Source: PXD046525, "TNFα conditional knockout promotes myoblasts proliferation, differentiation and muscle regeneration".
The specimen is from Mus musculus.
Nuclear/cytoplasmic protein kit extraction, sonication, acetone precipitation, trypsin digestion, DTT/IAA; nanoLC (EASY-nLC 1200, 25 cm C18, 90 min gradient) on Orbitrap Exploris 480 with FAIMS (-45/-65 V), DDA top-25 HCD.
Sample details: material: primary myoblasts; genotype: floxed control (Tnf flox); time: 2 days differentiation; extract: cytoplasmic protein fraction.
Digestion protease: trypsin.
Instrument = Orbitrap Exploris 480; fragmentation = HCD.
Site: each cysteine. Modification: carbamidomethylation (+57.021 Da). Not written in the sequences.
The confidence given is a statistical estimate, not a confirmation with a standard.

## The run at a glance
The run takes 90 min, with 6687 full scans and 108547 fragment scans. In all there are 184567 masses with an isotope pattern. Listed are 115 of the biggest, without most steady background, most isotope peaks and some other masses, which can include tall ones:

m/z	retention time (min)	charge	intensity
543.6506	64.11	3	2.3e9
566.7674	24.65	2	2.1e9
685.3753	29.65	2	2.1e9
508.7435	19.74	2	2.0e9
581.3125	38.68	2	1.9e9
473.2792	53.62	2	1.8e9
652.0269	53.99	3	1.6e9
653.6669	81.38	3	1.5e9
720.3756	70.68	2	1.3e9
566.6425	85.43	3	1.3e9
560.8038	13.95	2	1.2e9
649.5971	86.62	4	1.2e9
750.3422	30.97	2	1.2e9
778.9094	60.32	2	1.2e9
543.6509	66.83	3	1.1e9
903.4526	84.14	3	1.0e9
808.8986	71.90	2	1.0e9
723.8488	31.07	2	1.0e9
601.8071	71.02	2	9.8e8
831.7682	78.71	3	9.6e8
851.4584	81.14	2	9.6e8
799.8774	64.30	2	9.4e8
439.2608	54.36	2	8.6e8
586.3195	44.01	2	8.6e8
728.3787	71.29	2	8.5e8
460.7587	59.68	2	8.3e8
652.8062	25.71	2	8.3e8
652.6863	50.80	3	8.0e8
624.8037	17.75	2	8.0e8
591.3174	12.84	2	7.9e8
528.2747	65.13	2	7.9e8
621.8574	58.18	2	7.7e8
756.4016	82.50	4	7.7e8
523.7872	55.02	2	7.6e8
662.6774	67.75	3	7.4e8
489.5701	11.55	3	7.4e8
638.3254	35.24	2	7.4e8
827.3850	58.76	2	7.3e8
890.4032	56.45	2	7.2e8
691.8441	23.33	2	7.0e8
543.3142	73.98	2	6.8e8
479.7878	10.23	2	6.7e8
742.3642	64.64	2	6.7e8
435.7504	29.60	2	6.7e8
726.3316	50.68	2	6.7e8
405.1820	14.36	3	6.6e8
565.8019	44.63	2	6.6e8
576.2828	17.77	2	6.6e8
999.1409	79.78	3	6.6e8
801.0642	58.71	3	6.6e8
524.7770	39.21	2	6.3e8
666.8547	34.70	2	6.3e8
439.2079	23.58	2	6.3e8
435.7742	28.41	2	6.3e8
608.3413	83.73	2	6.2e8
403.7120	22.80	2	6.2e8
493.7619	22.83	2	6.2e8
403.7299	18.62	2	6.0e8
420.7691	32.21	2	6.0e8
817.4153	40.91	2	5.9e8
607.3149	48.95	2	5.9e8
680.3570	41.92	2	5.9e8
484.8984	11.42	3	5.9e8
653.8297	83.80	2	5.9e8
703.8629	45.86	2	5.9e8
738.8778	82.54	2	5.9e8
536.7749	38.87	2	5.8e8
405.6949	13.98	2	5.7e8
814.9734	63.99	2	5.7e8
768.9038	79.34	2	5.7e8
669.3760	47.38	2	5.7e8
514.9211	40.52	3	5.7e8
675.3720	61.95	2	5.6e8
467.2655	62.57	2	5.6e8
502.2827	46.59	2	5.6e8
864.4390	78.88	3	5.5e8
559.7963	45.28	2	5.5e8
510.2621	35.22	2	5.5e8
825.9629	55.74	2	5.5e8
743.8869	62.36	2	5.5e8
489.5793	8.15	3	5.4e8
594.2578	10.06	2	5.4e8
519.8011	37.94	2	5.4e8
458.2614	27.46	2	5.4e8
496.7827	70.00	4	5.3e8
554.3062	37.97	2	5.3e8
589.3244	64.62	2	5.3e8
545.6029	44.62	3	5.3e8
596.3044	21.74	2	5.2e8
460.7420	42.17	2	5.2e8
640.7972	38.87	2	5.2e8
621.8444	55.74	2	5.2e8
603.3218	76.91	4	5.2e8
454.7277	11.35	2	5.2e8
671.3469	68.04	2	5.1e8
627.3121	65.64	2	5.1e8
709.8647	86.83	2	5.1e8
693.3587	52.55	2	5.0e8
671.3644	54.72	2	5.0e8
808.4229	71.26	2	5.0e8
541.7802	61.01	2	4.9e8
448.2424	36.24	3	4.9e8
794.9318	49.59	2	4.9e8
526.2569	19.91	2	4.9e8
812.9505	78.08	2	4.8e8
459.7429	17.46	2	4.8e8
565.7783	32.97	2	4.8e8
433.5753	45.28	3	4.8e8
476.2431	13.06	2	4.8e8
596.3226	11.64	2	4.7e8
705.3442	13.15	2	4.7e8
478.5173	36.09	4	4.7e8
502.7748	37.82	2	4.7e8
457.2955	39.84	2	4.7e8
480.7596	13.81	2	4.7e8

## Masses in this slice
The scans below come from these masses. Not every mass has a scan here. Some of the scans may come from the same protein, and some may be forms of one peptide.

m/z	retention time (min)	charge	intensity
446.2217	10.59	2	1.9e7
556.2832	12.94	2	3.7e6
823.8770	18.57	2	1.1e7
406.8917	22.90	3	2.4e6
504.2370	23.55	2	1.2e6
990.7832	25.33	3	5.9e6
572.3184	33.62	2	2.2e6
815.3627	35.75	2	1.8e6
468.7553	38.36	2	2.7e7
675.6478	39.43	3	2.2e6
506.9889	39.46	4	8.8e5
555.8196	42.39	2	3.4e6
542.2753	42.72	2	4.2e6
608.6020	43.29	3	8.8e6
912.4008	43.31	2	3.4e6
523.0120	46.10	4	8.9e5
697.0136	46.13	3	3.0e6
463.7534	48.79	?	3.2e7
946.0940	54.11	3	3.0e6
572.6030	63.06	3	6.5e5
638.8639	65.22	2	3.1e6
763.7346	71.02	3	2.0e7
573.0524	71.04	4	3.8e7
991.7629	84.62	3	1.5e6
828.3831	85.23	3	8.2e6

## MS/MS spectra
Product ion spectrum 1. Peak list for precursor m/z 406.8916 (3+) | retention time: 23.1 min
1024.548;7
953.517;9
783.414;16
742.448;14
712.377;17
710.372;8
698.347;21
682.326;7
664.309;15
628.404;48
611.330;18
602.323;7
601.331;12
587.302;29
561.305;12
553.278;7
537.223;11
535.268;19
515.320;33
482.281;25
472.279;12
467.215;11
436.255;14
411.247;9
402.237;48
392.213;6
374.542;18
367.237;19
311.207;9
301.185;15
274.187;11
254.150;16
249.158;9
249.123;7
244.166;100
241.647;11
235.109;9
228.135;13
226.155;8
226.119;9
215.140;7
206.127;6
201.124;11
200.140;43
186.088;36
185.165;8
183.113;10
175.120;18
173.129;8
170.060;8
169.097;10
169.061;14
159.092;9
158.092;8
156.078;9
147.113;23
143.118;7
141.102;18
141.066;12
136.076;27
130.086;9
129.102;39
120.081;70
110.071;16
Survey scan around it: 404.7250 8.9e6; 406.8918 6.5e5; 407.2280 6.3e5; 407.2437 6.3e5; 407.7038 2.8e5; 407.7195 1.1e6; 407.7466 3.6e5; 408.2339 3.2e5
Explained peaks:
175.120 → y1 +R
274.187 → y2 +V
411.247 → y3 +H
206.127 → y3²⁺
482.281 → y4 +A
241.647 → y4²⁺
611.330 → y5 +E
712.377 → y6 +T
783.414 → y7 +A
392.213 → y7²⁺
953.517 → y9 +GL
1024.548 → y10 +A
561.305 → y11²⁺ +P
374.542 → y11³⁺
436.255 → b5
158.092 → y1-NH3
110.071 → immonium H
Putative peptide: PPAGLATEAHVR
Confidence in the match: 99%
Could also be: none close
From: Endonuclease domain-containing 1 protein (Endod1, Q8C522)

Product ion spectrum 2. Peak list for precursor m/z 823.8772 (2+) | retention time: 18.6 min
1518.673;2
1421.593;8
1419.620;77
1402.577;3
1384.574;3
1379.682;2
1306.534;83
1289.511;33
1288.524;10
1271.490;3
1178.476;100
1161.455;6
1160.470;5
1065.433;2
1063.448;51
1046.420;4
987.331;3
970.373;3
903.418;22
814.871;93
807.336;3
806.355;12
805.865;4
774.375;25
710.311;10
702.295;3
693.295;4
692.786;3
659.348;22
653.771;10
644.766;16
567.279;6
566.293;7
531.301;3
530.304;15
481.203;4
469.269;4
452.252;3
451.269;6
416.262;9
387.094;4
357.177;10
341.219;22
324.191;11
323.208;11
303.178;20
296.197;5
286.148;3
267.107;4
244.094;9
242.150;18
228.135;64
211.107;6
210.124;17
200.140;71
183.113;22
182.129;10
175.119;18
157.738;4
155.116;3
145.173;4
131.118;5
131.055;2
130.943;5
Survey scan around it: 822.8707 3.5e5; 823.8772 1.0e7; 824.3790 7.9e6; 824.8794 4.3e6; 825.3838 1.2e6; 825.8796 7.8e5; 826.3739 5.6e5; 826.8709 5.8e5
Explained peaks:
175.119 → y1 +R
303.178 → y2 +Q
416.262 → y3 +I
530.304 → y4 +N
659.348 → y5 +E
774.375 → y6 +D
903.418 → y7 +E
1063.448 → y8 +C
1178.476 → y9 +D
1306.534 → y10 +Q
653.771 → y10²⁺
1419.620 → y11 +I
710.311 → y11²⁺
1518.673 → y12 +V
228.135 → b2 +QV
341.219 → b3 +I
286.148 → y2-NH3
1046.420 → y8-NH3
1160.470 → y9-H2O
1161.455 → y9-NH3
1288.524 → y10-H2O
1289.511 → y10-NH3
644.766 → y10-H2O²⁺
210.124 → b2-H2O
211.107 → b2-NH3
323.208 → b3-H2O
324.191 → b3-NH3
451.269 → b4-H2O
452.252 → b4-NH3
566.293 → b5-H2O
567.279 → b5-NH3
200.140 → a2
814.871 → precursor-H2O²⁺
242.150 → int IQ
244.094 → int QD
357.177 → int IQD
Putative peptide: QVIQDCEDENIQR
Confidence in the match: 99%
Could also be: none close
From: Integrin alpha-1 (Itga1, Q3V3R4)

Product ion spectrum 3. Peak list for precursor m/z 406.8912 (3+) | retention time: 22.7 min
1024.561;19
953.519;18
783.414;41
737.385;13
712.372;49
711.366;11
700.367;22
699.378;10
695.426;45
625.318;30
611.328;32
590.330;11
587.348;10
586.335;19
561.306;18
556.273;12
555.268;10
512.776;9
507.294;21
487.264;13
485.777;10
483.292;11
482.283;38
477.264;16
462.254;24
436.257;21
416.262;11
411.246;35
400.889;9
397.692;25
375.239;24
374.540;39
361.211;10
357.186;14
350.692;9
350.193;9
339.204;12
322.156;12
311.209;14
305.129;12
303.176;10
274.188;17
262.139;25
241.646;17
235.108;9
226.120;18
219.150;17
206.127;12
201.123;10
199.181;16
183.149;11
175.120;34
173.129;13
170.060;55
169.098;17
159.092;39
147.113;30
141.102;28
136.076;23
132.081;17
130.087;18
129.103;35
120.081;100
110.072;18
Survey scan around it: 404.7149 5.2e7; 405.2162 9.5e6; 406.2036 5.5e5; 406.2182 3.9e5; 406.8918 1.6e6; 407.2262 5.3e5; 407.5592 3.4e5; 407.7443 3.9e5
The same precursor as scan 1 and at about the same time. The peaks in common include that scan's y4²⁺, y5, y6, y7, y9, y10, y11²⁺ and y11³⁺.
Explained peaks:
175.120 → y1 +R
274.188 → y2 +V
411.246 → y3 +H
206.127 → y3²⁺
482.283 → y4 +A
241.646 → y4²⁺
611.328 → y5 +E
712.372 → y6 +T
783.414 → y7 +A
953.519 → y9 +GL
477.264 → y9²⁺
1024.561 → y10 +A
512.776 → y10²⁺
561.306 → y11²⁺ +P
374.540 → y11³⁺
436.257 → b5
507.294 → b6 +A
737.385 → b8 +TE
590.330 → b7-H2O
400.889 → precursor-H2O³⁺
226.120 → int PAG
339.204 → int PAGL
110.072 → immonium H
Putative peptide: PPAGLATEAHVR
Confidence in the match: 99%
Could also be: none close
From: Endonuclease domain-containing 1 protein (Endod1, Q8C522)

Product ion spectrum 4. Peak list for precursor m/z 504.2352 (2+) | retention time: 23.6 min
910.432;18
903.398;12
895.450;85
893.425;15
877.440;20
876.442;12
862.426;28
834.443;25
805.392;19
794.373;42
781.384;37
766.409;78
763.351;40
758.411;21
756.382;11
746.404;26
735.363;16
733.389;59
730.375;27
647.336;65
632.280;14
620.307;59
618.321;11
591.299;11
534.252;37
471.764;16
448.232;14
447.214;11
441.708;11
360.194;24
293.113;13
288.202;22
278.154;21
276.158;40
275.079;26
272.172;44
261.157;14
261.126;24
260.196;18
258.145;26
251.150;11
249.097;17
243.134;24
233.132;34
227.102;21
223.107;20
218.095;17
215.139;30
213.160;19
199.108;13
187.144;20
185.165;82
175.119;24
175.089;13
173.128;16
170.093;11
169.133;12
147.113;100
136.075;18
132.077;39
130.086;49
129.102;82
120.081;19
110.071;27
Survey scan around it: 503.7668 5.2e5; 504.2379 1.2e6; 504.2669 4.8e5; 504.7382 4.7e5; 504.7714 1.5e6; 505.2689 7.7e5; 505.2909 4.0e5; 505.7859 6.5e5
Explained peaks:
147.113 → y1 +K
278.154 → y2 +M
620.307 → y5 +DQV
733.389 → y6 +I
893.425 → y7 +C
447.214 → y7²⁺
275.079 → b2 +NC
129.102 → y1-H2O
130.086 → y1-NH3
261.126 → y2-NH3
360.194 → y3-NH3
Putative peptide: NCIDQVMK
Confidence in the match: 99%
Could also be: none close
From: Tetratricopeptide repeat protein 27 (Ttc27, Q8CD92)

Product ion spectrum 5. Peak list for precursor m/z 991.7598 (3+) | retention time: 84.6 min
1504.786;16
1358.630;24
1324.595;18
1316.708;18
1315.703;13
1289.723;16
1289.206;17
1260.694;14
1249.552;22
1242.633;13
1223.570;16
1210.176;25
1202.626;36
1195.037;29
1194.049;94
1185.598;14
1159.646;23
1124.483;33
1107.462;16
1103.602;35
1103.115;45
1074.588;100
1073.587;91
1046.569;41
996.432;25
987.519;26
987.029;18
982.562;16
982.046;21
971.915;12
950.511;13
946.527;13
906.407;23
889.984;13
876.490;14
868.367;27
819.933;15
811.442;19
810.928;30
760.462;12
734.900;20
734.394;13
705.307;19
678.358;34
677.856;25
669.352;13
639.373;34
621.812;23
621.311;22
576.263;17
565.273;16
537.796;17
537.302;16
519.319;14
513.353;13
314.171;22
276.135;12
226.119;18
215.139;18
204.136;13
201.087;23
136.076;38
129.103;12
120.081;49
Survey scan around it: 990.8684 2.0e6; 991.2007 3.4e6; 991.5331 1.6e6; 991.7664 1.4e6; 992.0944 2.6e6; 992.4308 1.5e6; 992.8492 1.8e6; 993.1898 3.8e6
Explained peaks:
204.136 → y2 +GK
576.263 → y5 +NEE
705.307 → y6 +E
868.367 → y7 +Y
996.432 → y8 +Q
1124.483 → y9 +Q
1223.570 → y10 +V
1324.595 → y11 +T
129.103 → y1-H2O
1107.462 → y9-NH3
1195.037 → y21-H2O²⁺
120.081 → immonium F
136.076 → immonium Y
Putative peptide: NSMSFSGPVEDMFGYTVQQYENEEGK
Confidence in the match: 90%
Could also be: none close
From: Integrin alpha-1 (Itga1, Q3V3R4)

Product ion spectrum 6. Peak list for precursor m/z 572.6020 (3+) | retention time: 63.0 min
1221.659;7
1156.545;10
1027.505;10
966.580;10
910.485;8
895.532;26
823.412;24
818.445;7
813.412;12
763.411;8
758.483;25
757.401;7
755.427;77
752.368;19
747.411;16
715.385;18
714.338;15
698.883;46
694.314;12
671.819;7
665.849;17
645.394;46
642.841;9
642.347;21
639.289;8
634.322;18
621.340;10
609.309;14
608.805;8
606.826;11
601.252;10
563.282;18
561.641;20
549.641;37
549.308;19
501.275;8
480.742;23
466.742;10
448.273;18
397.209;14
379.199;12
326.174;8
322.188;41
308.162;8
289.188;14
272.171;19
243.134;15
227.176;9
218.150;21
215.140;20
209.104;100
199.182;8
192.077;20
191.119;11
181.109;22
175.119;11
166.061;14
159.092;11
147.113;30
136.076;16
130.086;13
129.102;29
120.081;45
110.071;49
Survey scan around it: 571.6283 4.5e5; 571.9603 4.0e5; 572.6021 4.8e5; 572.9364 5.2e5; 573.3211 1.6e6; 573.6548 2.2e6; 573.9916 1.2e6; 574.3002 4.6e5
Explained peaks:
175.119 → y1 +R
601.252 → y4 +CHE
714.338 → y5 +I
813.412 → y6 +V
1027.505 → y8 +DV
1156.545 → y9 +E
671.819 → y10²⁺ +W
243.134 → b2 +LE
215.140 → a2
110.071 → immonium H
159.092 → immonium W
Putative peptide: LEMWEDVVICHER
Confidence in the match: 90%
Could also be: none close
From: Tetratricopeptide repeat protein 27 (Ttc27, Q8CD92)
Probable second peptide in the scan: AHLLADMAHISGLVAAK (3+), giving y1 147.113, b2 209.104, y2 218.150, y3 289.188, b3 322.188, b6 621.340, y7 645.394, y8 758.483, b8 823.412, y10 966.580

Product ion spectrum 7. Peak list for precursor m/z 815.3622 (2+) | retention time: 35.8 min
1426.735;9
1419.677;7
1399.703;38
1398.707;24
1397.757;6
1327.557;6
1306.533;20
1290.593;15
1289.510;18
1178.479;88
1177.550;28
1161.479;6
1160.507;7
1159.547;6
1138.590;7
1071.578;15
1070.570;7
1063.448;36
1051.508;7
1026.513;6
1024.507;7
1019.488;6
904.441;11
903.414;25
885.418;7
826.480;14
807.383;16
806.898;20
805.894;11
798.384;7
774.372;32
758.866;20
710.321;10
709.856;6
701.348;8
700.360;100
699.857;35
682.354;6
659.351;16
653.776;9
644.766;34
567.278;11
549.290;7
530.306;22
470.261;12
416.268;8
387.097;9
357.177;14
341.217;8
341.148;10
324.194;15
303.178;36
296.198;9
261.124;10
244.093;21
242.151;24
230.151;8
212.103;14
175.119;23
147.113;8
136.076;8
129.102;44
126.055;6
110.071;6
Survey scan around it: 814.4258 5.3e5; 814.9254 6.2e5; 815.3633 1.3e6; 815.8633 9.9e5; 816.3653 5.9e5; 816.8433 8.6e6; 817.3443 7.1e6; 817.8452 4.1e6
Against scan 2, the neutral mass is about 17.03 Da lighter. Recurring here: that scan's y5, y6, y7, y8, y9, y10, y10²⁺ and y11²⁺. Shifted by that mass: scan 2's b3 to 324.194.
Explained peaks:
175.119 → y1 +R
303.178 → y2 +Q
416.268 → y3 +I
530.306 → y4 +N
659.351 → y5 +E
774.372 → y6 +D
903.414 → y7 +E
1063.448 → y8 +C
1178.479 → y9 +D
1306.533 → y10 +Q
653.776 → y10²⁺
710.321 → y11²⁺ +I
324.194 → b3 +[Gln->pyro-Glu]-QVI
567.278 → b5 +QD
1327.557 → b11
885.418 → y7-H2O
1289.510 → y10-NH3
644.766 → y10-H2O²⁺
296.198 → a3
341.217 → int VIQ
357.177 → int IQD
Putative peptide: [Gln->pyro-Glu]-QVIQDCEDENIQR
Confidence in the match: 99%
Could also be: none close
From: Integrin alpha-1 (Itga1, Q3V3R4)

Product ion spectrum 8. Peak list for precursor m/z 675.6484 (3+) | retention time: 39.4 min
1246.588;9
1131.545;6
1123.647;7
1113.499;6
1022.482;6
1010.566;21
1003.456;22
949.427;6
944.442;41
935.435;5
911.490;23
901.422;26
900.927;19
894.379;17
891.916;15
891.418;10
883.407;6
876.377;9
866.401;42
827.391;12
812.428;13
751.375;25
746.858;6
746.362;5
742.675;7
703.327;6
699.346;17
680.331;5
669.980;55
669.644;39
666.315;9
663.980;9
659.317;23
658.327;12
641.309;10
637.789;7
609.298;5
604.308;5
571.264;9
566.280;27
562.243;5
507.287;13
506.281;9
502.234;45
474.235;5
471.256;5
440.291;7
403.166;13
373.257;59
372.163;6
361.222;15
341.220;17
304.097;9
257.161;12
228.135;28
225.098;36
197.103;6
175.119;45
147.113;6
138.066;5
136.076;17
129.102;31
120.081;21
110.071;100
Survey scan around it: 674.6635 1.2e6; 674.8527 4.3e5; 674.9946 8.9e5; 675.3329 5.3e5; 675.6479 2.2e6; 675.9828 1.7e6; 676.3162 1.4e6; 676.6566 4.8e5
Explained peaks:
175.119 → y1 +R
361.222 → y3 +SV
604.308 → y5 +QD
751.375 → y6 +F
866.401 → y7 +D
1003.456 → y8 +H
502.234 → y8²⁺
1131.545 → y9 +K
566.280 → y9²⁺
1246.588 → y10 +D
680.331 → y11²⁺ +L
827.391 → y13²⁺ +YM
900.927 → y14²⁺ +F
944.442 → y15²⁺ +S
225.098 → b2 +HS
372.163 → b3 +F
894.379 → b7
1022.482 → b8 +K
637.789 → b10²⁺ +HD
876.377 → b14²⁺
257.161 → y2-NH3
891.916 → y14-H2O²⁺
935.435 → y15-H2O²⁺
571.264 → b9-H2O²⁺
197.103 → a2
669.644 → precursor-H2O³⁺
669.980 → precursor-NH3³⁺
110.071 → immonium H
120.081 → immonium F
136.076 → immonium Y
901.422 → y14²⁺+i
Putative peptide: HSFYMLDKHDFQDSVR
Confidence in the match: 99%
Could also be: none close
From: Integrin alpha-1 (Itga1, Q3V3R4)

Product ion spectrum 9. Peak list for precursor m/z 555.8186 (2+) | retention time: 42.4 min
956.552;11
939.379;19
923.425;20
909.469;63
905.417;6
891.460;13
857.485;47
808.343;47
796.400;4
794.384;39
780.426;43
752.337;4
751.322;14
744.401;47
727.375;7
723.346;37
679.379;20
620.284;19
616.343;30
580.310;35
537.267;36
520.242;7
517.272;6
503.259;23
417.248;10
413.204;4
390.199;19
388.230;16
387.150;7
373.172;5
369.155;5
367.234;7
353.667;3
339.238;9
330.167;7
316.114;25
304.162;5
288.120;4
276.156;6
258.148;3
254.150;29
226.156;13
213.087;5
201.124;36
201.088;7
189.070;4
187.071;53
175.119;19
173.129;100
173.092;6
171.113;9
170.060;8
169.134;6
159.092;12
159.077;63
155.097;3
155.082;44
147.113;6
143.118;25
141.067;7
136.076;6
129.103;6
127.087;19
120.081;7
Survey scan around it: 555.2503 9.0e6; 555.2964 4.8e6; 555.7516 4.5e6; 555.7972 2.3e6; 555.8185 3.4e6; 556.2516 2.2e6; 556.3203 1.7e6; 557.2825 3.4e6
Explained peaks:
175.119 → y1 +R
388.230 → y3 +NV
503.259 → y4 +N[Deamidated]
616.343 → y5 +L
744.401 → y6 +Q
857.485 → y7 +L
956.552 → y8 +V
155.082 → b2 +GP
254.150 → b3 +V
367.234 → b4 +L
727.375 → y6-NH3
127.087 → a2
226.156 → a3
339.238 → a4
Putative peptide: GPVLQLN[Deamidated]NVR
Confidence in the match: 98%
Could also be: none close
From: Cell surface glycoprotein MUC18 (Mcam, Q8R2Y2)

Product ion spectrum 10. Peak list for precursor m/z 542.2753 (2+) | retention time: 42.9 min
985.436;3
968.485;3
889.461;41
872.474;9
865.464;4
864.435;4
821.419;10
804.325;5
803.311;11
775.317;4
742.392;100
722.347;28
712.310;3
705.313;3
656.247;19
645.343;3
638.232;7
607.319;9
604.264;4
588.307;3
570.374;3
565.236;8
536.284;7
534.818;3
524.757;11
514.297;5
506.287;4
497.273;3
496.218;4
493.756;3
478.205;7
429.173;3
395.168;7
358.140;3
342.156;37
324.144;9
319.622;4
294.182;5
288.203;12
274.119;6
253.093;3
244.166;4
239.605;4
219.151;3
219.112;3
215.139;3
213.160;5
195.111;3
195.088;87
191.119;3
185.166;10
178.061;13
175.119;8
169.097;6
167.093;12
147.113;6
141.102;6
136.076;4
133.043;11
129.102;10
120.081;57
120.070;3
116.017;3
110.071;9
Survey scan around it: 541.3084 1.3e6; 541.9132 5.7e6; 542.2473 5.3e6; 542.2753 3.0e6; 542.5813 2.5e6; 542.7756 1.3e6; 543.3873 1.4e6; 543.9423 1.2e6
Explained peaks:
175.119 → y1 +R
288.203 → y2 +L
514.297 → y4 +PE
645.343 → y5 +M
742.392 → y6 +P
889.461 → y7 +F
195.088 → b2 +GH
342.156 → b3 +F
497.273 → y4-NH3
324.144 → b3-H2O
167.093 → a2
358.140 → int MPE
110.071 → immonium H
120.081 → immonium F
Putative peptide: GHFPMPELR
Confidence in the match: 99%
Could also be: none close
From: Integrin alpha-1 (Itga1, Q3V3R4)
Probable second peptide in the scan: HDAATCFVDAGNAFK (3+), giving y1 147.113, b2 253.093, y2 294.182, b4 395.168, b5 496.218, y5 536.284, y6 607.319, b6 656.247, y7 722.347, b7 803.311, y8 821.419, y9 968.485

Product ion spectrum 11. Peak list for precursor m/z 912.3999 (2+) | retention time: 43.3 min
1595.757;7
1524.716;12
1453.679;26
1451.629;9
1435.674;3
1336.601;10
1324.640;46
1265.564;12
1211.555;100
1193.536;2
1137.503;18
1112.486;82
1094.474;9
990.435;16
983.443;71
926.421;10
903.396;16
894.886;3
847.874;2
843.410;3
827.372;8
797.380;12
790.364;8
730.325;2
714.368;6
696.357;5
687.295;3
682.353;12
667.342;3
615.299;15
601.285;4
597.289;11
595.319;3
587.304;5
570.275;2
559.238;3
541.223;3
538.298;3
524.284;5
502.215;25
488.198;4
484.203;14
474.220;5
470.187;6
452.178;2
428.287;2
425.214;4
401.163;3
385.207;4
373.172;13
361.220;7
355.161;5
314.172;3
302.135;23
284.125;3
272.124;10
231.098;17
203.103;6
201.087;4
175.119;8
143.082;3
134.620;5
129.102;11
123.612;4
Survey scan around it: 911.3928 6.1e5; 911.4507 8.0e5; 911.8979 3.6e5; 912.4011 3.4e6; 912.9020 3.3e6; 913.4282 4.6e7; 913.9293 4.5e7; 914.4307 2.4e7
Explained peaks:
175.119 → y1 +R
425.214 → y3 +SY
538.298 → y4 +L
667.342 → y5 +E
827.372 → y6 +C
990.435 → y7 +Y
1137.503 → y8 +F
1265.564 → y9 +Q
1336.601 → y10 +A
1451.629 → y11 +D
790.364 → y12²⁺ +K
847.874 → y13²⁺ +D
373.172 → b3 +EDK
488.198 → b4 +D
559.238 → b5 +A
687.295 → b6 +Q
355.161 → b3-H2O
470.187 → b4-H2O
541.223 → b5-H2O
903.396 → precursor-H2O²⁺
Putative peptide: EDKDAQFYCELSYR
Confidence in the match: 99%
Could also be: none close
From: Cell surface glycoprotein MUC18 (Mcam, Q8R2Y2)

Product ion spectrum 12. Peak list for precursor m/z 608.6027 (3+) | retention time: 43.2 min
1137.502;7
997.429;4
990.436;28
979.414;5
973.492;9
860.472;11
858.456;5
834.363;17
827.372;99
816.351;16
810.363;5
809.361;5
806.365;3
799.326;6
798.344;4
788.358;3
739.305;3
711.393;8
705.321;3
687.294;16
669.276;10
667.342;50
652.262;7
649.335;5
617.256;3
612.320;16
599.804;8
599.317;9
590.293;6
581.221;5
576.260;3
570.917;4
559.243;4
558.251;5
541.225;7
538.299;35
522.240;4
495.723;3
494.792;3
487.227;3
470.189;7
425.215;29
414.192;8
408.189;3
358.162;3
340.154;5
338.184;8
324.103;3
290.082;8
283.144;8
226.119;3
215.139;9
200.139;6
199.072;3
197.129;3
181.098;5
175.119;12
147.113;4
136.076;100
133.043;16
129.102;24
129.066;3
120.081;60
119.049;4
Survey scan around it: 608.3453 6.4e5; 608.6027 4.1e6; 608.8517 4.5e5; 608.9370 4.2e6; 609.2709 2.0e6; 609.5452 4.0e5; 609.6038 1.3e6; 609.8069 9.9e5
Same neutral mass as scan 11, at another charge and at about the same time. Shared peaks include that scan's b6, y1, y3, y4, y5, y6, y7 and y8.
Explained peaks:
175.119 → y1 +R
338.184 → y2 +Y
425.215 → y3 +S
538.299 → y4 +L
667.342 → y5 +E
827.372 → y6 +C
414.192 → y6²⁺
990.436 → y7 +Y
495.723 → y7²⁺
1137.502 → y8 +F
559.243 → b5
687.294 → b6 +Q
834.363 → b7 +F
997.429 → b8 +Y
408.189 → y3-NH3
649.335 → y5-H2O
809.361 → y6-H2O
470.189 → b4-H2O
541.225 → b5-H2O
816.351 → b7-H2O
979.414 → b8-H2O
806.365 → a7
290.082 → int CE
324.103 → int YC
120.081 → immonium F
133.043 → immonium C(cam)
136.076 → immonium Y
810.363 → y6-H2O+i
Putative peptide: EDKDAQFYCELSYR
Confidence in the match: 99%
Could also be: none close
From: Cell surface glycoprotein MUC18 (Mcam, Q8R2Y2)

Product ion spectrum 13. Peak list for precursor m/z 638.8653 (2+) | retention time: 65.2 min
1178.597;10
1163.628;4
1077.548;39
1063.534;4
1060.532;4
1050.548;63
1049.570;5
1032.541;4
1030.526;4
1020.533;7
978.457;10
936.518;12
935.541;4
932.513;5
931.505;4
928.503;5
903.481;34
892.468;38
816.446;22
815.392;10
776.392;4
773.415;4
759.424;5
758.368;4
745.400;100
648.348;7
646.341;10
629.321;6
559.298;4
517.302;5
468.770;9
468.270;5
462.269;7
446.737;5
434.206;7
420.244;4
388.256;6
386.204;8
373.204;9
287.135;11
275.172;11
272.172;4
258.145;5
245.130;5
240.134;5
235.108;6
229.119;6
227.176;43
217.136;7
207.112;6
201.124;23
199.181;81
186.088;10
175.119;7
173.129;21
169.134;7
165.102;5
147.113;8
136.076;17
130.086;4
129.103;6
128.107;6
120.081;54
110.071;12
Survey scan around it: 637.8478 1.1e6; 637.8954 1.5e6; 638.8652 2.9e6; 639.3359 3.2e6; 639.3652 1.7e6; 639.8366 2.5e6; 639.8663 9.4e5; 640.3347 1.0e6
Explained peaks:
147.113 → y1 +K
275.172 → y2 +Q
388.256 → y3 +I
517.302 → y4 +E
646.341 → y5 +E
759.424 → y6 +I
816.446 → y7 +G
903.481 → y8 +S
1050.548 → y9 +F
1163.628 → y10 +I
227.176 → b2 +LI
129.103 → y1-H2O
130.086 → y1-NH3
258.145 → y2-NH3
629.321 → y5-NH3
1032.541 → y9-H2O
199.181 → a2
207.112 → int FS-CO
235.108 → int FS
120.081 → immonium F
Putative peptide: LIFSGIEEIQK
Confidence in the match: 99%
Could also be: none close
From: Integrin alpha-1 (Itga1, Q3V3R4)

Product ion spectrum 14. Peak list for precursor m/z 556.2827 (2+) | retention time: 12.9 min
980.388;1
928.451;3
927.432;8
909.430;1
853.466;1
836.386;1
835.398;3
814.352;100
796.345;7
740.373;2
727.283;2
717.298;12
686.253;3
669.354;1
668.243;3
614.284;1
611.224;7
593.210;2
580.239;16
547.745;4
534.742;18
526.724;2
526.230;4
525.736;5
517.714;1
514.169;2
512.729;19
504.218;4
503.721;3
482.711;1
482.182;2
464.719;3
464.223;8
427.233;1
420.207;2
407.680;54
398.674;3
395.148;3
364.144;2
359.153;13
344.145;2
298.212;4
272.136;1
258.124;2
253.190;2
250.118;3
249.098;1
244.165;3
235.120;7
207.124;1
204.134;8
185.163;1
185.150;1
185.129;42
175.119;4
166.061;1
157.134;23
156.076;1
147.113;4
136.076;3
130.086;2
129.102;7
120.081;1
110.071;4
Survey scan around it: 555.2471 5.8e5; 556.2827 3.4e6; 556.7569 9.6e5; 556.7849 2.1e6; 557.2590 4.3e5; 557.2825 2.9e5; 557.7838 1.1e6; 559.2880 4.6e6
Explained peaks:
147.113 → y1 +K
204.134 → y2 +G
420.207 → y4 +SE
580.239 → y5 +C
717.298 → y6 +H
359.153 → y6²⁺
814.352 → y7 +P
407.680 → y7²⁺
927.432 → y8 +I
464.223 → y8²⁺
185.129 → b2 +AL
298.212 → b3 +I
129.102 → y1-H2O
130.086 → y1-NH3
796.345 → y7-H2O
398.674 → y7-H2O²⁺
909.430 → y8-H2O
157.134 → a2
207.124 → int PH-CO
235.120 → int PH
395.148 → int PHC
482.182 → int PHCS
514.169 → int HCSE
611.224 → int PHCSE
668.243 → int PHCSEG
110.071 → immonium H
Putative peptide: ALIPHCSEGK
Confidence in the match: 99%
Could also be: none close
From: Endonuclease domain-containing 1 protein (Endod1, Q8C522)

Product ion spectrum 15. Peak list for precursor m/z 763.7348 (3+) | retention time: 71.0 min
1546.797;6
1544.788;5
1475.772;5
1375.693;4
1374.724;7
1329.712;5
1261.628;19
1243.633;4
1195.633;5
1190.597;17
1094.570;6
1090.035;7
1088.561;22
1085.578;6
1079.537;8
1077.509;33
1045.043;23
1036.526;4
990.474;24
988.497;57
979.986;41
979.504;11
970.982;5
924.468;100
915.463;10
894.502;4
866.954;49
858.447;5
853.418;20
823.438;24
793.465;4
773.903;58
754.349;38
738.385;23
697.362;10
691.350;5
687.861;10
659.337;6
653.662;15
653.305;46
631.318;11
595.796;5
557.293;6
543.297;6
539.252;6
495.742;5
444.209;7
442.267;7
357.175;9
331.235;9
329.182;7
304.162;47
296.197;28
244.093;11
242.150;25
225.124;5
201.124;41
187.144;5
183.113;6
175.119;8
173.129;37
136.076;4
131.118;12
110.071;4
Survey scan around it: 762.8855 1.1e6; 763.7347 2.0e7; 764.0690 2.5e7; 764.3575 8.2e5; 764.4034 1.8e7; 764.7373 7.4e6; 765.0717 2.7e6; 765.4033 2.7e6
Explained peaks:
175.119 → y1 +R
304.162 → y2 +E
653.305 → y5 +PHD
754.349 → y6 +T
853.418 → y7 +V
990.474 → y8 +H
495.742 → y8²⁺
1077.509 → y9 +S
1190.597 → y10 +L
595.796 → y10²⁺
1261.628 → y11 +A
631.318 → y11²⁺
1374.724 → y12 +L
687.861 → y12²⁺
1475.772 → y13 +T
738.385 → y13²⁺
1546.797 → y14 +A
773.903 → y14²⁺
823.438 → y15²⁺ +V
866.954 → y16²⁺ +S
924.468 → y17²⁺ +D
988.497 → y18²⁺ +Q
659.337 → y18³⁺
1045.043 → y19²⁺ +L
1088.561 → y20²⁺ +S
201.124 → b2 +LS
442.267 → b4 +LQ
557.293 → b5 +D
858.447 → y16-NH3²⁺
979.986 → y18-NH3²⁺
1036.526 → y19-NH3²⁺
183.113 → b2-H2O
296.197 → b3-H2O
173.129 → a2
242.150 → int LQ
244.093 → int QD
329.182 → int SLQ
357.175 → int LQD
444.209 → int SLQD
110.071 → immonium H
Putative peptide: LSLQDSVATLALSHVTPHDER
Confidence in the match: 99%
Could also be: none close
From: Cell surface glycoprotein MUC18 (Mcam, Q8R2Y2)

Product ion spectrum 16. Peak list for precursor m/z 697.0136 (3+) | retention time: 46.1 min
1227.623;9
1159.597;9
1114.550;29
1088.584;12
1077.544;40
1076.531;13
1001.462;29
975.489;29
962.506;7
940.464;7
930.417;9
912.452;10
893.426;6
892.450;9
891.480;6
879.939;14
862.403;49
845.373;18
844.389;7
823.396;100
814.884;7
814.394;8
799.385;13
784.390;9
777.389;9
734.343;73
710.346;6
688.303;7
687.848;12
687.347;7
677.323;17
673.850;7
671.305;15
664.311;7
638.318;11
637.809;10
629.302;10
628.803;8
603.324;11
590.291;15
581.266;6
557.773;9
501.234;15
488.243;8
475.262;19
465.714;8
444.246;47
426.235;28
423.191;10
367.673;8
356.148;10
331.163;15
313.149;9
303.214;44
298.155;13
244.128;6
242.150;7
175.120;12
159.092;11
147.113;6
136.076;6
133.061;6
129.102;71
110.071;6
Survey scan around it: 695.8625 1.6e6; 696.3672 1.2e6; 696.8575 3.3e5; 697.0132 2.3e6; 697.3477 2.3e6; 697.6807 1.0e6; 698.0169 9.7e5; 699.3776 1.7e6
Explained peaks:
175.120 → y1 +R
303.214 → y2 +K
475.262 → y4 +GD
590.291 → y5 +N[Deamidated]
677.323 → y6 +S
734.343 → y7 +G
367.673 → y7²⁺
862.403 → y8 +Q
975.489 → y9 +L
488.243 → y9²⁺
1088.584 → y10 +L
1159.597 → y11 +A
710.346 → y13²⁺ +EM
823.396 → y15²⁺ +PE
879.939 → y16²⁺ +L
331.163 → b3 +SDK
444.246 → b4 +L
799.385 → b7 +PEE
930.417 → b8 +M
465.714 → b8²⁺
1001.462 → b9 +A
501.234 → b9²⁺
1114.550 → b10 +L
557.773 → b10²⁺
1227.623 → b11 +L
844.389 → y8-H2O
845.373 → y8-NH3
423.191 → y8-NH3²⁺
814.394 → y15-H2O²⁺
814.884 → y15-NH3²⁺
313.149 → b3-H2O
426.235 → b4-H2O
242.150 → int LQ
244.128 → int DK
356.148 → int PEE
671.305 → int PEEMAL
Putative peptide: SDKLPEEMALLQGSN[Deamidated]GDKR
Confidence in the match: 99%
Could also be: none close
From: Cell surface glycoprotein MUC18 (Mcam, Q8R2Y2)

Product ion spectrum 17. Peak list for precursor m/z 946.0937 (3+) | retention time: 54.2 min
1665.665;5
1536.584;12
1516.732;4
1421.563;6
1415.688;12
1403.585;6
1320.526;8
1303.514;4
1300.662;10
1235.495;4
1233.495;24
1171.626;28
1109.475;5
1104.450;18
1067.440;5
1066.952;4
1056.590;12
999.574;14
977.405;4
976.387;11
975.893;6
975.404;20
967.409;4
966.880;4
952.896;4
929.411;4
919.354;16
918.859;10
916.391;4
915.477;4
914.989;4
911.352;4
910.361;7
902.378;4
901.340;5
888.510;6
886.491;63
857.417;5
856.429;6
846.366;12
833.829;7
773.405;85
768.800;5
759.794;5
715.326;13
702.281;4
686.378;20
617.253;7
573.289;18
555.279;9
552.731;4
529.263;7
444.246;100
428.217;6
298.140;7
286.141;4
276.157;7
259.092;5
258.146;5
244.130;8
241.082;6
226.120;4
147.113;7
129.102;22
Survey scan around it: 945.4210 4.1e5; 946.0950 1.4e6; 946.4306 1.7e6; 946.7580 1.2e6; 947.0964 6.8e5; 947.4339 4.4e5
Explained peaks:
147.113 → y1 +K
276.157 → y2 +E
444.246 → y4 +PA
573.289 → y5 +E
686.378 → y6 +L
773.405 → y7 +S
886.491 → y8 +L
999.574 → y9 +L
1056.590 → y10 +G
1171.626 → y11 +N[Deamidated]
1300.662 → y12 +E
1415.688 → y13 +D
1516.732 → y14 +T
244.130 → b2 +KD
428.217 → b4 +PS
529.263 → b5 +T
715.326 → b7 +GE
846.366 → b8 +M
975.404 → b9 +E
1104.450 → b10 +E
552.731 → b10²⁺
1233.495 → b11 +E
617.253 → b11²⁺
1320.526 → b12 +S
1421.563 → b13 +T
1536.584 → b14 +D
768.800 → b14²⁺
1665.665 → b15 +E
919.354 → b17²⁺ +N[Deamidated]G
975.893 → b18²⁺ +L
129.102 → y1-H2O
258.146 → y2-H2O
555.279 → y5-H2O
226.120 → b2-H2O
1303.514 → b12-NH3
1403.585 → b13-H2O
702.281 → b13-H2O²⁺
759.794 → b14-H2O²⁺
966.880 → b18-H2O²⁺
1066.952 → b20-H2O²⁺
1067.440 → b20-NH3²⁺
241.082 → int EE-H2O
259.092 → int EE
286.141 → int PST
298.140 → int EPA
976.387 → b18²⁺+i
Putative peptide: KDPSTGEMEEESTDEN[Deamidated]GLLSLEPAEK
Confidence in the match: 99%
Could also be: none close
From: Cell surface glycoprotein MUC18 (Mcam, Q8R2Y2)

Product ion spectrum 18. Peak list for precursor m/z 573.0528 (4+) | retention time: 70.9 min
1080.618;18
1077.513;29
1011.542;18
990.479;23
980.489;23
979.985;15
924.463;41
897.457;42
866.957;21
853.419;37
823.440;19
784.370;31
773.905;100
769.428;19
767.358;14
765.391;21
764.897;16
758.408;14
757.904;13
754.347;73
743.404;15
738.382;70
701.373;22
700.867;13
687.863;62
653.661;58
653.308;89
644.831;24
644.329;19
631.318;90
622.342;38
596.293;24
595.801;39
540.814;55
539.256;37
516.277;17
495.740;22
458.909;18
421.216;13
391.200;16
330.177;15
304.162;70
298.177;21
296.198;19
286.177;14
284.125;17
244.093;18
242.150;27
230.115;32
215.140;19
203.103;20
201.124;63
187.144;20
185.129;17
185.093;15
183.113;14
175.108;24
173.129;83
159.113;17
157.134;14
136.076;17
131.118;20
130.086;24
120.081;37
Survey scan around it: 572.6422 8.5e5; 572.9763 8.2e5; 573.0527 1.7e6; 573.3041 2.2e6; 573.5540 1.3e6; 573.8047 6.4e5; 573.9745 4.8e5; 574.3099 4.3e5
Same neutral mass as scan 15, at another charge and at about the same time. Recurring here: that scan's y10²⁺, y11²⁺, y12²⁺, y13²⁺, y14²⁺, y15²⁺, y16²⁺ and y17²⁺.
Explained peaks:
304.162 → y2 +ER
653.308 → y5 +PHD
754.347 → y6 +T
853.419 → y7 +V
990.479 → y8 +H
495.740 → y8²⁺
1077.513 → y9 +S
539.256 → y9²⁺
595.801 → y10²⁺ +L
631.318 → y11²⁺ +A
421.216 → y11³⁺
687.863 → y12²⁺ +L
458.909 → y12³⁺
738.382 → y13²⁺ +T
773.905 → y14²⁺ +A
516.277 → y14³⁺
823.440 → y15²⁺ +V
866.957 → y16²⁺ +S
924.463 → y17²⁺ +D
201.124 → b2 +LS
644.329 → b6
743.404 → b7 +V
764.897 → y14-H2O²⁺
765.391 → y14-NH3²⁺
979.985 → y18-NH3²⁺
183.113 → b2-H2O
296.198 → b3-H2O
897.457 → b9-H2O
1011.542 → b10-NH3
173.129 → a2
157.134 → int LA-CO
185.129 → int LA
187.144 → int TL-CO
215.140 → int TL
242.150 → int LQ
244.093 → int QD
286.177 → int ATL
298.177 → int VTP
980.489 → y18-NH3²⁺+i
Putative peptide: LSLQDSVATLALSHVTPHDER
Confidence in the match: 99%
Could also be: none close
From: Cell surface glycoprotein MUC18 (Mcam, Q8R2Y2)

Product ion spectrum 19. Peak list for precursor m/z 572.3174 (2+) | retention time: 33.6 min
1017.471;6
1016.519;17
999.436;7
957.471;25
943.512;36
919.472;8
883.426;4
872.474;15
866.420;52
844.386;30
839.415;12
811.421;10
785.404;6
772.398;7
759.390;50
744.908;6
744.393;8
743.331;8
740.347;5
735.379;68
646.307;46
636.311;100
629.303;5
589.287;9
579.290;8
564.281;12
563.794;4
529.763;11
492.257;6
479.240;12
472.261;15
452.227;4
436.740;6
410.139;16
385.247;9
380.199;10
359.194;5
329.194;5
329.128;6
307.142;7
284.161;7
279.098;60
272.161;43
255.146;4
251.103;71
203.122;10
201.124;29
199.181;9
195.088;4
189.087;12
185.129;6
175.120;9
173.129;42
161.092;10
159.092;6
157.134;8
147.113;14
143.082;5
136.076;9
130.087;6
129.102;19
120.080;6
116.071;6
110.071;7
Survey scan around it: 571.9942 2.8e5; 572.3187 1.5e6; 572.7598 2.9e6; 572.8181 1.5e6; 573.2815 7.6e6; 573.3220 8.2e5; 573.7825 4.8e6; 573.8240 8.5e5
Explained peaks:
175.120 → y1 +R
452.227 → y3 +YN
589.287 → y4 +H
646.307 → y5 +G
759.390 → y6 +L
380.199 → y6²⁺
872.474 → y7 +I
436.740 → y7²⁺
943.512 → y8 +A
472.261 → y8²⁺
201.124 → b2 +SI
272.161 → b3 +A
385.247 → b4 +I
173.129 → a2
110.071 → immonium H
136.076 → immonium Y
Putative peptide: SIAILGHYNR
Confidence in the match: 99%
Could also be: none close
From: Integrin alpha-1 (Itga1, Q3V3R4)

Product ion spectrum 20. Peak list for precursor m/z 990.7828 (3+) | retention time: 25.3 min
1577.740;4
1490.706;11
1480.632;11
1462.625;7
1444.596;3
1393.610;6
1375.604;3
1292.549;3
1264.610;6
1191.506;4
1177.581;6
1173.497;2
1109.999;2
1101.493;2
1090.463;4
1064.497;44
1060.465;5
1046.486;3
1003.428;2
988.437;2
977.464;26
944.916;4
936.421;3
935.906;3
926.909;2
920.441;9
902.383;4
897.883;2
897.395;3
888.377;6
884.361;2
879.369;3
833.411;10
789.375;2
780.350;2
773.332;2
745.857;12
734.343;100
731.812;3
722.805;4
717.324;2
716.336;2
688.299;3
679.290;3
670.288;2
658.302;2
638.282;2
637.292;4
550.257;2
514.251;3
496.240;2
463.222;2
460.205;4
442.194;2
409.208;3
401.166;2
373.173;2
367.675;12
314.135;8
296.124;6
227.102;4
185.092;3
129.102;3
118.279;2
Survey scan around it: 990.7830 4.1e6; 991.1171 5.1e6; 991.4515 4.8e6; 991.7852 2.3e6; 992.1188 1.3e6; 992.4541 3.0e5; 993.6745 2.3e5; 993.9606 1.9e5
Explained peaks:
463.222 → y5
550.257 → y6 +S
637.292 → y7 +S
734.343 → y8 +P
367.675 → y8²⁺
833.411 → y9 +V
920.441 → y10 +S
977.464 → y11 +G
1064.497 → y12 +S
1177.581 → y13 +I
1264.610 → y14 +S
1490.706 → y16 +PE
745.857 → y16²⁺
1577.740 → y17 +S
789.375 → y17²⁺
373.173 → b3 +EDK
460.205 → b4 +S
773.332 → b7 +PSE
902.383 → b8 +E
1090.463 → b10 +ST
1191.506 → b11 +T
1292.549 → b12 +T
1393.610 → b13 +T
1480.632 → b14 +S
716.336 → y8-H2O
717.324 → y8-NH3
1046.486 → y12-H2O
442.194 → b4-H2O
314.135 → b6-NH3²⁺
884.361 → b8-H2O
1173.497 → b11-H2O
688.299 → b13-H2O²⁺
1462.625 → b14-H2O
731.812 → b14-H2O²⁺
888.377 → b17-H2O²⁺
944.916 → b18-H2O²⁺
988.437 → b19-H2O²⁺
1060.465 → b21-H2O²⁺
1109.999 → b22-H2O²⁺
185.092 → int SP
227.102 → int PE
401.166 → int SPSE
514.251 → int PESIS
Putative peptide: EDKSPSEESTTTTSPESISGSVPSSGSSGR
Confidence in the match: 99%
Could also be: none close
From: UV excision repair protein RAD23 homolog A (Rad23a, P54726)

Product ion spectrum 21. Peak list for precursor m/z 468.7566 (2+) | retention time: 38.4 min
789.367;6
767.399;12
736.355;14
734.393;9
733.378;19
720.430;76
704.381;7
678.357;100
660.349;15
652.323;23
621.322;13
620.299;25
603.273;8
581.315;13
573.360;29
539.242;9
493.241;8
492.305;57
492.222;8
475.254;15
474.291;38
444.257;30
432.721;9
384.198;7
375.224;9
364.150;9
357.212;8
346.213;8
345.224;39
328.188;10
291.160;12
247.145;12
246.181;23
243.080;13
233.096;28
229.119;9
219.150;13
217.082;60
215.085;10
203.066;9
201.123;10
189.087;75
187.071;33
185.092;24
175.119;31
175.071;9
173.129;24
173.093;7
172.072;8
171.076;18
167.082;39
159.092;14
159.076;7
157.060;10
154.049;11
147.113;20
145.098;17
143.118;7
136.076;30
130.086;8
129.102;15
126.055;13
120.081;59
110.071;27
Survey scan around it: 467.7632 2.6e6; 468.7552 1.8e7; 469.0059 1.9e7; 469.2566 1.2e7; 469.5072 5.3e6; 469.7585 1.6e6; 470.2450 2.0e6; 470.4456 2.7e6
Explained peaks:
147.113 → y1 +K
246.181 → y2 +V
375.224 → y3 +E
474.291 → y4 +V
573.360 → y5 +V
720.430 → y6 +F
217.082 → b2 +SE
364.150 → b3 +F
129.102 → y1-H2O
130.086 → y1-NH3
357.212 → y3-H2O
189.087 → a2
328.188 → int VVE
346.213 → int FVV
475.254 → int EFVV
120.081 → immonium F
Putative peptide: SEFVVEVK
Confidence in the match: 99%
Could also be: none close
From: Cell surface glycoprotein MUC18 (Mcam, Q8R2Y2)

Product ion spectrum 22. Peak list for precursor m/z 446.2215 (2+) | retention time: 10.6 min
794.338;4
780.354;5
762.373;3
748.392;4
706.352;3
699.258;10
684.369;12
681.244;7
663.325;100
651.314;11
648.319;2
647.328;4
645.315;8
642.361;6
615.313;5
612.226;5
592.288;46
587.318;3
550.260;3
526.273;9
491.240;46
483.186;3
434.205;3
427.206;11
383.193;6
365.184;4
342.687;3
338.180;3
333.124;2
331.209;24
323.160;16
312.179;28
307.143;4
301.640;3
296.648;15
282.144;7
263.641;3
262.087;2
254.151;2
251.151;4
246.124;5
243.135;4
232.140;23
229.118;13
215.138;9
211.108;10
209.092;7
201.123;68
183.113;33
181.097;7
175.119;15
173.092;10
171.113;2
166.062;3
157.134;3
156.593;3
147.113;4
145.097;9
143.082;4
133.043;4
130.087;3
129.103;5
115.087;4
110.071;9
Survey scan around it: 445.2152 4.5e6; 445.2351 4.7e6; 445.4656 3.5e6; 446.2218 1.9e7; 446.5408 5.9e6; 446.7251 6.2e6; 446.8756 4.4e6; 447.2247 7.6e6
Explained peaks:
175.119 → y1 +R
232.140 → y2 +G
331.209 → y3 +V
491.240 → y4 +C
246.124 → y4²⁺
592.288 → y5 +T
296.648 → y5²⁺
663.325 → y6 +A
229.118 → b2 +EV
645.315 → y6-H2O
323.160 → y6-H2O²⁺
211.108 → b2-H2O
282.144 → b3-H2O
383.193 → b4-H2O
201.123 → a2
145.097 → int AT-CO
171.113 → int VA
173.092 → int AT
262.087 → int TC
333.124 → int ATC
133.043 → immonium C(cam)
Putative peptide: EVATCVGR
Confidence in the match: 99%
Could also be: none close
From: Cell surface glycoprotein MUC18 (Mcam, Q8R2Y2)

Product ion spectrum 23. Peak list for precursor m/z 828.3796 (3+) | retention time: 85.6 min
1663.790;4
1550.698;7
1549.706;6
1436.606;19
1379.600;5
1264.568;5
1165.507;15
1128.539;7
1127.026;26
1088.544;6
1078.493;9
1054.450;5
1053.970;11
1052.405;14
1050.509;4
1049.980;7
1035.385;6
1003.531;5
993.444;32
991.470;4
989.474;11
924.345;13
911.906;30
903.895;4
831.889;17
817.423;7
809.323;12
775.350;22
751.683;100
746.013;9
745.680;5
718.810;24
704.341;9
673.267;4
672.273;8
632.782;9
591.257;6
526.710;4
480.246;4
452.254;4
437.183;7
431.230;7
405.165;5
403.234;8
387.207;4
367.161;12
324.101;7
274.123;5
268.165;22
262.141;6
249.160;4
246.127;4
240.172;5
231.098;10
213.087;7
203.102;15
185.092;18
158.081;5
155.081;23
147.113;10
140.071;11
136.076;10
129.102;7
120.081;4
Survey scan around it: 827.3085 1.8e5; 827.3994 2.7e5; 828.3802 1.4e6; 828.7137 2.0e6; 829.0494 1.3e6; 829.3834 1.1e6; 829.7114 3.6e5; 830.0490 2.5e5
Explained peaks:
147.113 → y1 +K
262.141 → y2 +D
672.273 → y5 +SCY
809.323 → y6 +H
405.165 → y6²⁺
924.345 → y7 +D
1052.405 → y8 +Q
526.710 → y8²⁺
1165.507 → y9 +L
1264.568 → y10 +V
632.782 → y10²⁺
1379.600 → y11 +D
1436.606 → y12 +G
718.810 → y12²⁺
1549.706 → y13 +L
775.350 → y13²⁺
831.889 → y14²⁺ +L
911.906 → y15²⁺ +C
993.444 → y16²⁺ +Y
1049.980 → y17²⁺ +L
1078.493 → y18²⁺ +G
1127.026 → y19²⁺ +P
751.683 → y19³⁺
231.098 → b2 +ET
129.102 → y1-H2O
1035.385 → y8-NH3
213.087 → b2-H2O
367.161 → b4-H2O
480.246 → b5-H2O
203.102 → a2
155.081 → int PG
246.127 → int CL-CO
268.165 → int PGL
274.123 → int CL
324.101 → int YC
387.207 → int CLL
431.230 → int PGLY
437.183 → int LYC
591.257 → int PGLYC
704.341 → int PGLYCL
136.076 → immonium Y
1550.698 → y13+i
Putative peptide: ETPGLYCLLGDVLQDHSCYDK
Confidence in the match: 99%
Could also be: none close
From: Tetratricopeptide repeat protein 27 (Ttc27, Q8CD92)

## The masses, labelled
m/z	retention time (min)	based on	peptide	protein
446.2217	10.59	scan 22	EVATCVGR	Mcam
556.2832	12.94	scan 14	ALIPHCSEGK	Endod1
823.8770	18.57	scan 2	QVIQDCEDENIQR	Itga1
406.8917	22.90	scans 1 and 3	PPAGLATEAHVR	Endod1
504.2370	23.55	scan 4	NCIDQVMK	Ttc27
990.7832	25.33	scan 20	EDKSPSEESTTTTSPESISGSVPSSGSSGR	Rad23a
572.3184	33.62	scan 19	SIAILGHYNR	Itga1
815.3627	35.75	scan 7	[Gln->pyro-Glu]-QVIQDCEDENIQR	Itga1
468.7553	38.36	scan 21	SEFVVEVK	Mcam
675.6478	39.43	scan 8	HSFYMLDKHDFQDSVR	Itga1
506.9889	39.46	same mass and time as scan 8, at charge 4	HSFYMLDKHDFQDSVR	Itga1
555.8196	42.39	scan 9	GPVLQLN[Deamidated]NVR	Mcam
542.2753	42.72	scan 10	GHFPMPELR	Itga1
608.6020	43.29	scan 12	EDKDAQFYCELSYR	Mcam
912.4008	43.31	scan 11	EDKDAQFYCELSYR	Mcam
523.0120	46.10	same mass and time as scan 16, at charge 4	SDKLPEEMALLQGSN[Deamidated]GDKR	Mcam
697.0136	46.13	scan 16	SDKLPEEMALLQGSN[Deamidated]GDKR	Mcam
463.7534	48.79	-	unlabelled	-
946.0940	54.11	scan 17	KDPSTGEMEEESTDEN[Deamidated]GLLSLEPAEK	Mcam
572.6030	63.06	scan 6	LEMWEDVVICHER	Ttc27
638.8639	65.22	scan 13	LIFSGIEEIQK	Itga1
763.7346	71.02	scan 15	LSLQDSVATLALSHVTPHDER	Mcam
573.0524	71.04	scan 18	LSLQDSVATLALSHVTPHDER	Mcam
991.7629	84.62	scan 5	NSMSFSGPVEDMFGYTVQQYENEEGK	Itga1
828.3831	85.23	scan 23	ETPGLYCLLGDVLQDHSCYDK	Ttc27

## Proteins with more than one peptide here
- Scans 1, 3 and 14: 2 peptides of Endonuclease domain-containing 1 protein (Endod1, Q8C522). These scans cover residues 43-54 and 185-194 of its 501 residues.
- Scans 2, 5, 7, 8, 10, 13 and 19: 6 peptides of Integrin alpha-1 (Itga1, Q3V3R4). These scans cover residues 35-60, 292-304, 306-315, 758-773, 864-874 and 992-1000 of its 1179 residues.
- Scans 4, 6 and 23: 3 peptides of Tetratricopeptide repeat protein 27 (Ttc27, Q8CD92). These scans cover residues 213-220, 470-482 and 501-521 of its 847 residues.
- Scans 9, 11, 12, 15, 16, 17, 18, 21 and 22: 7 peptides of Cell surface glycoprotein MUC18 (Mcam, Q8R2Y2). These scans cover residues 94-114, 159-166, 217-230, 289-314, 391-400 and 608-634 of its 648 residues.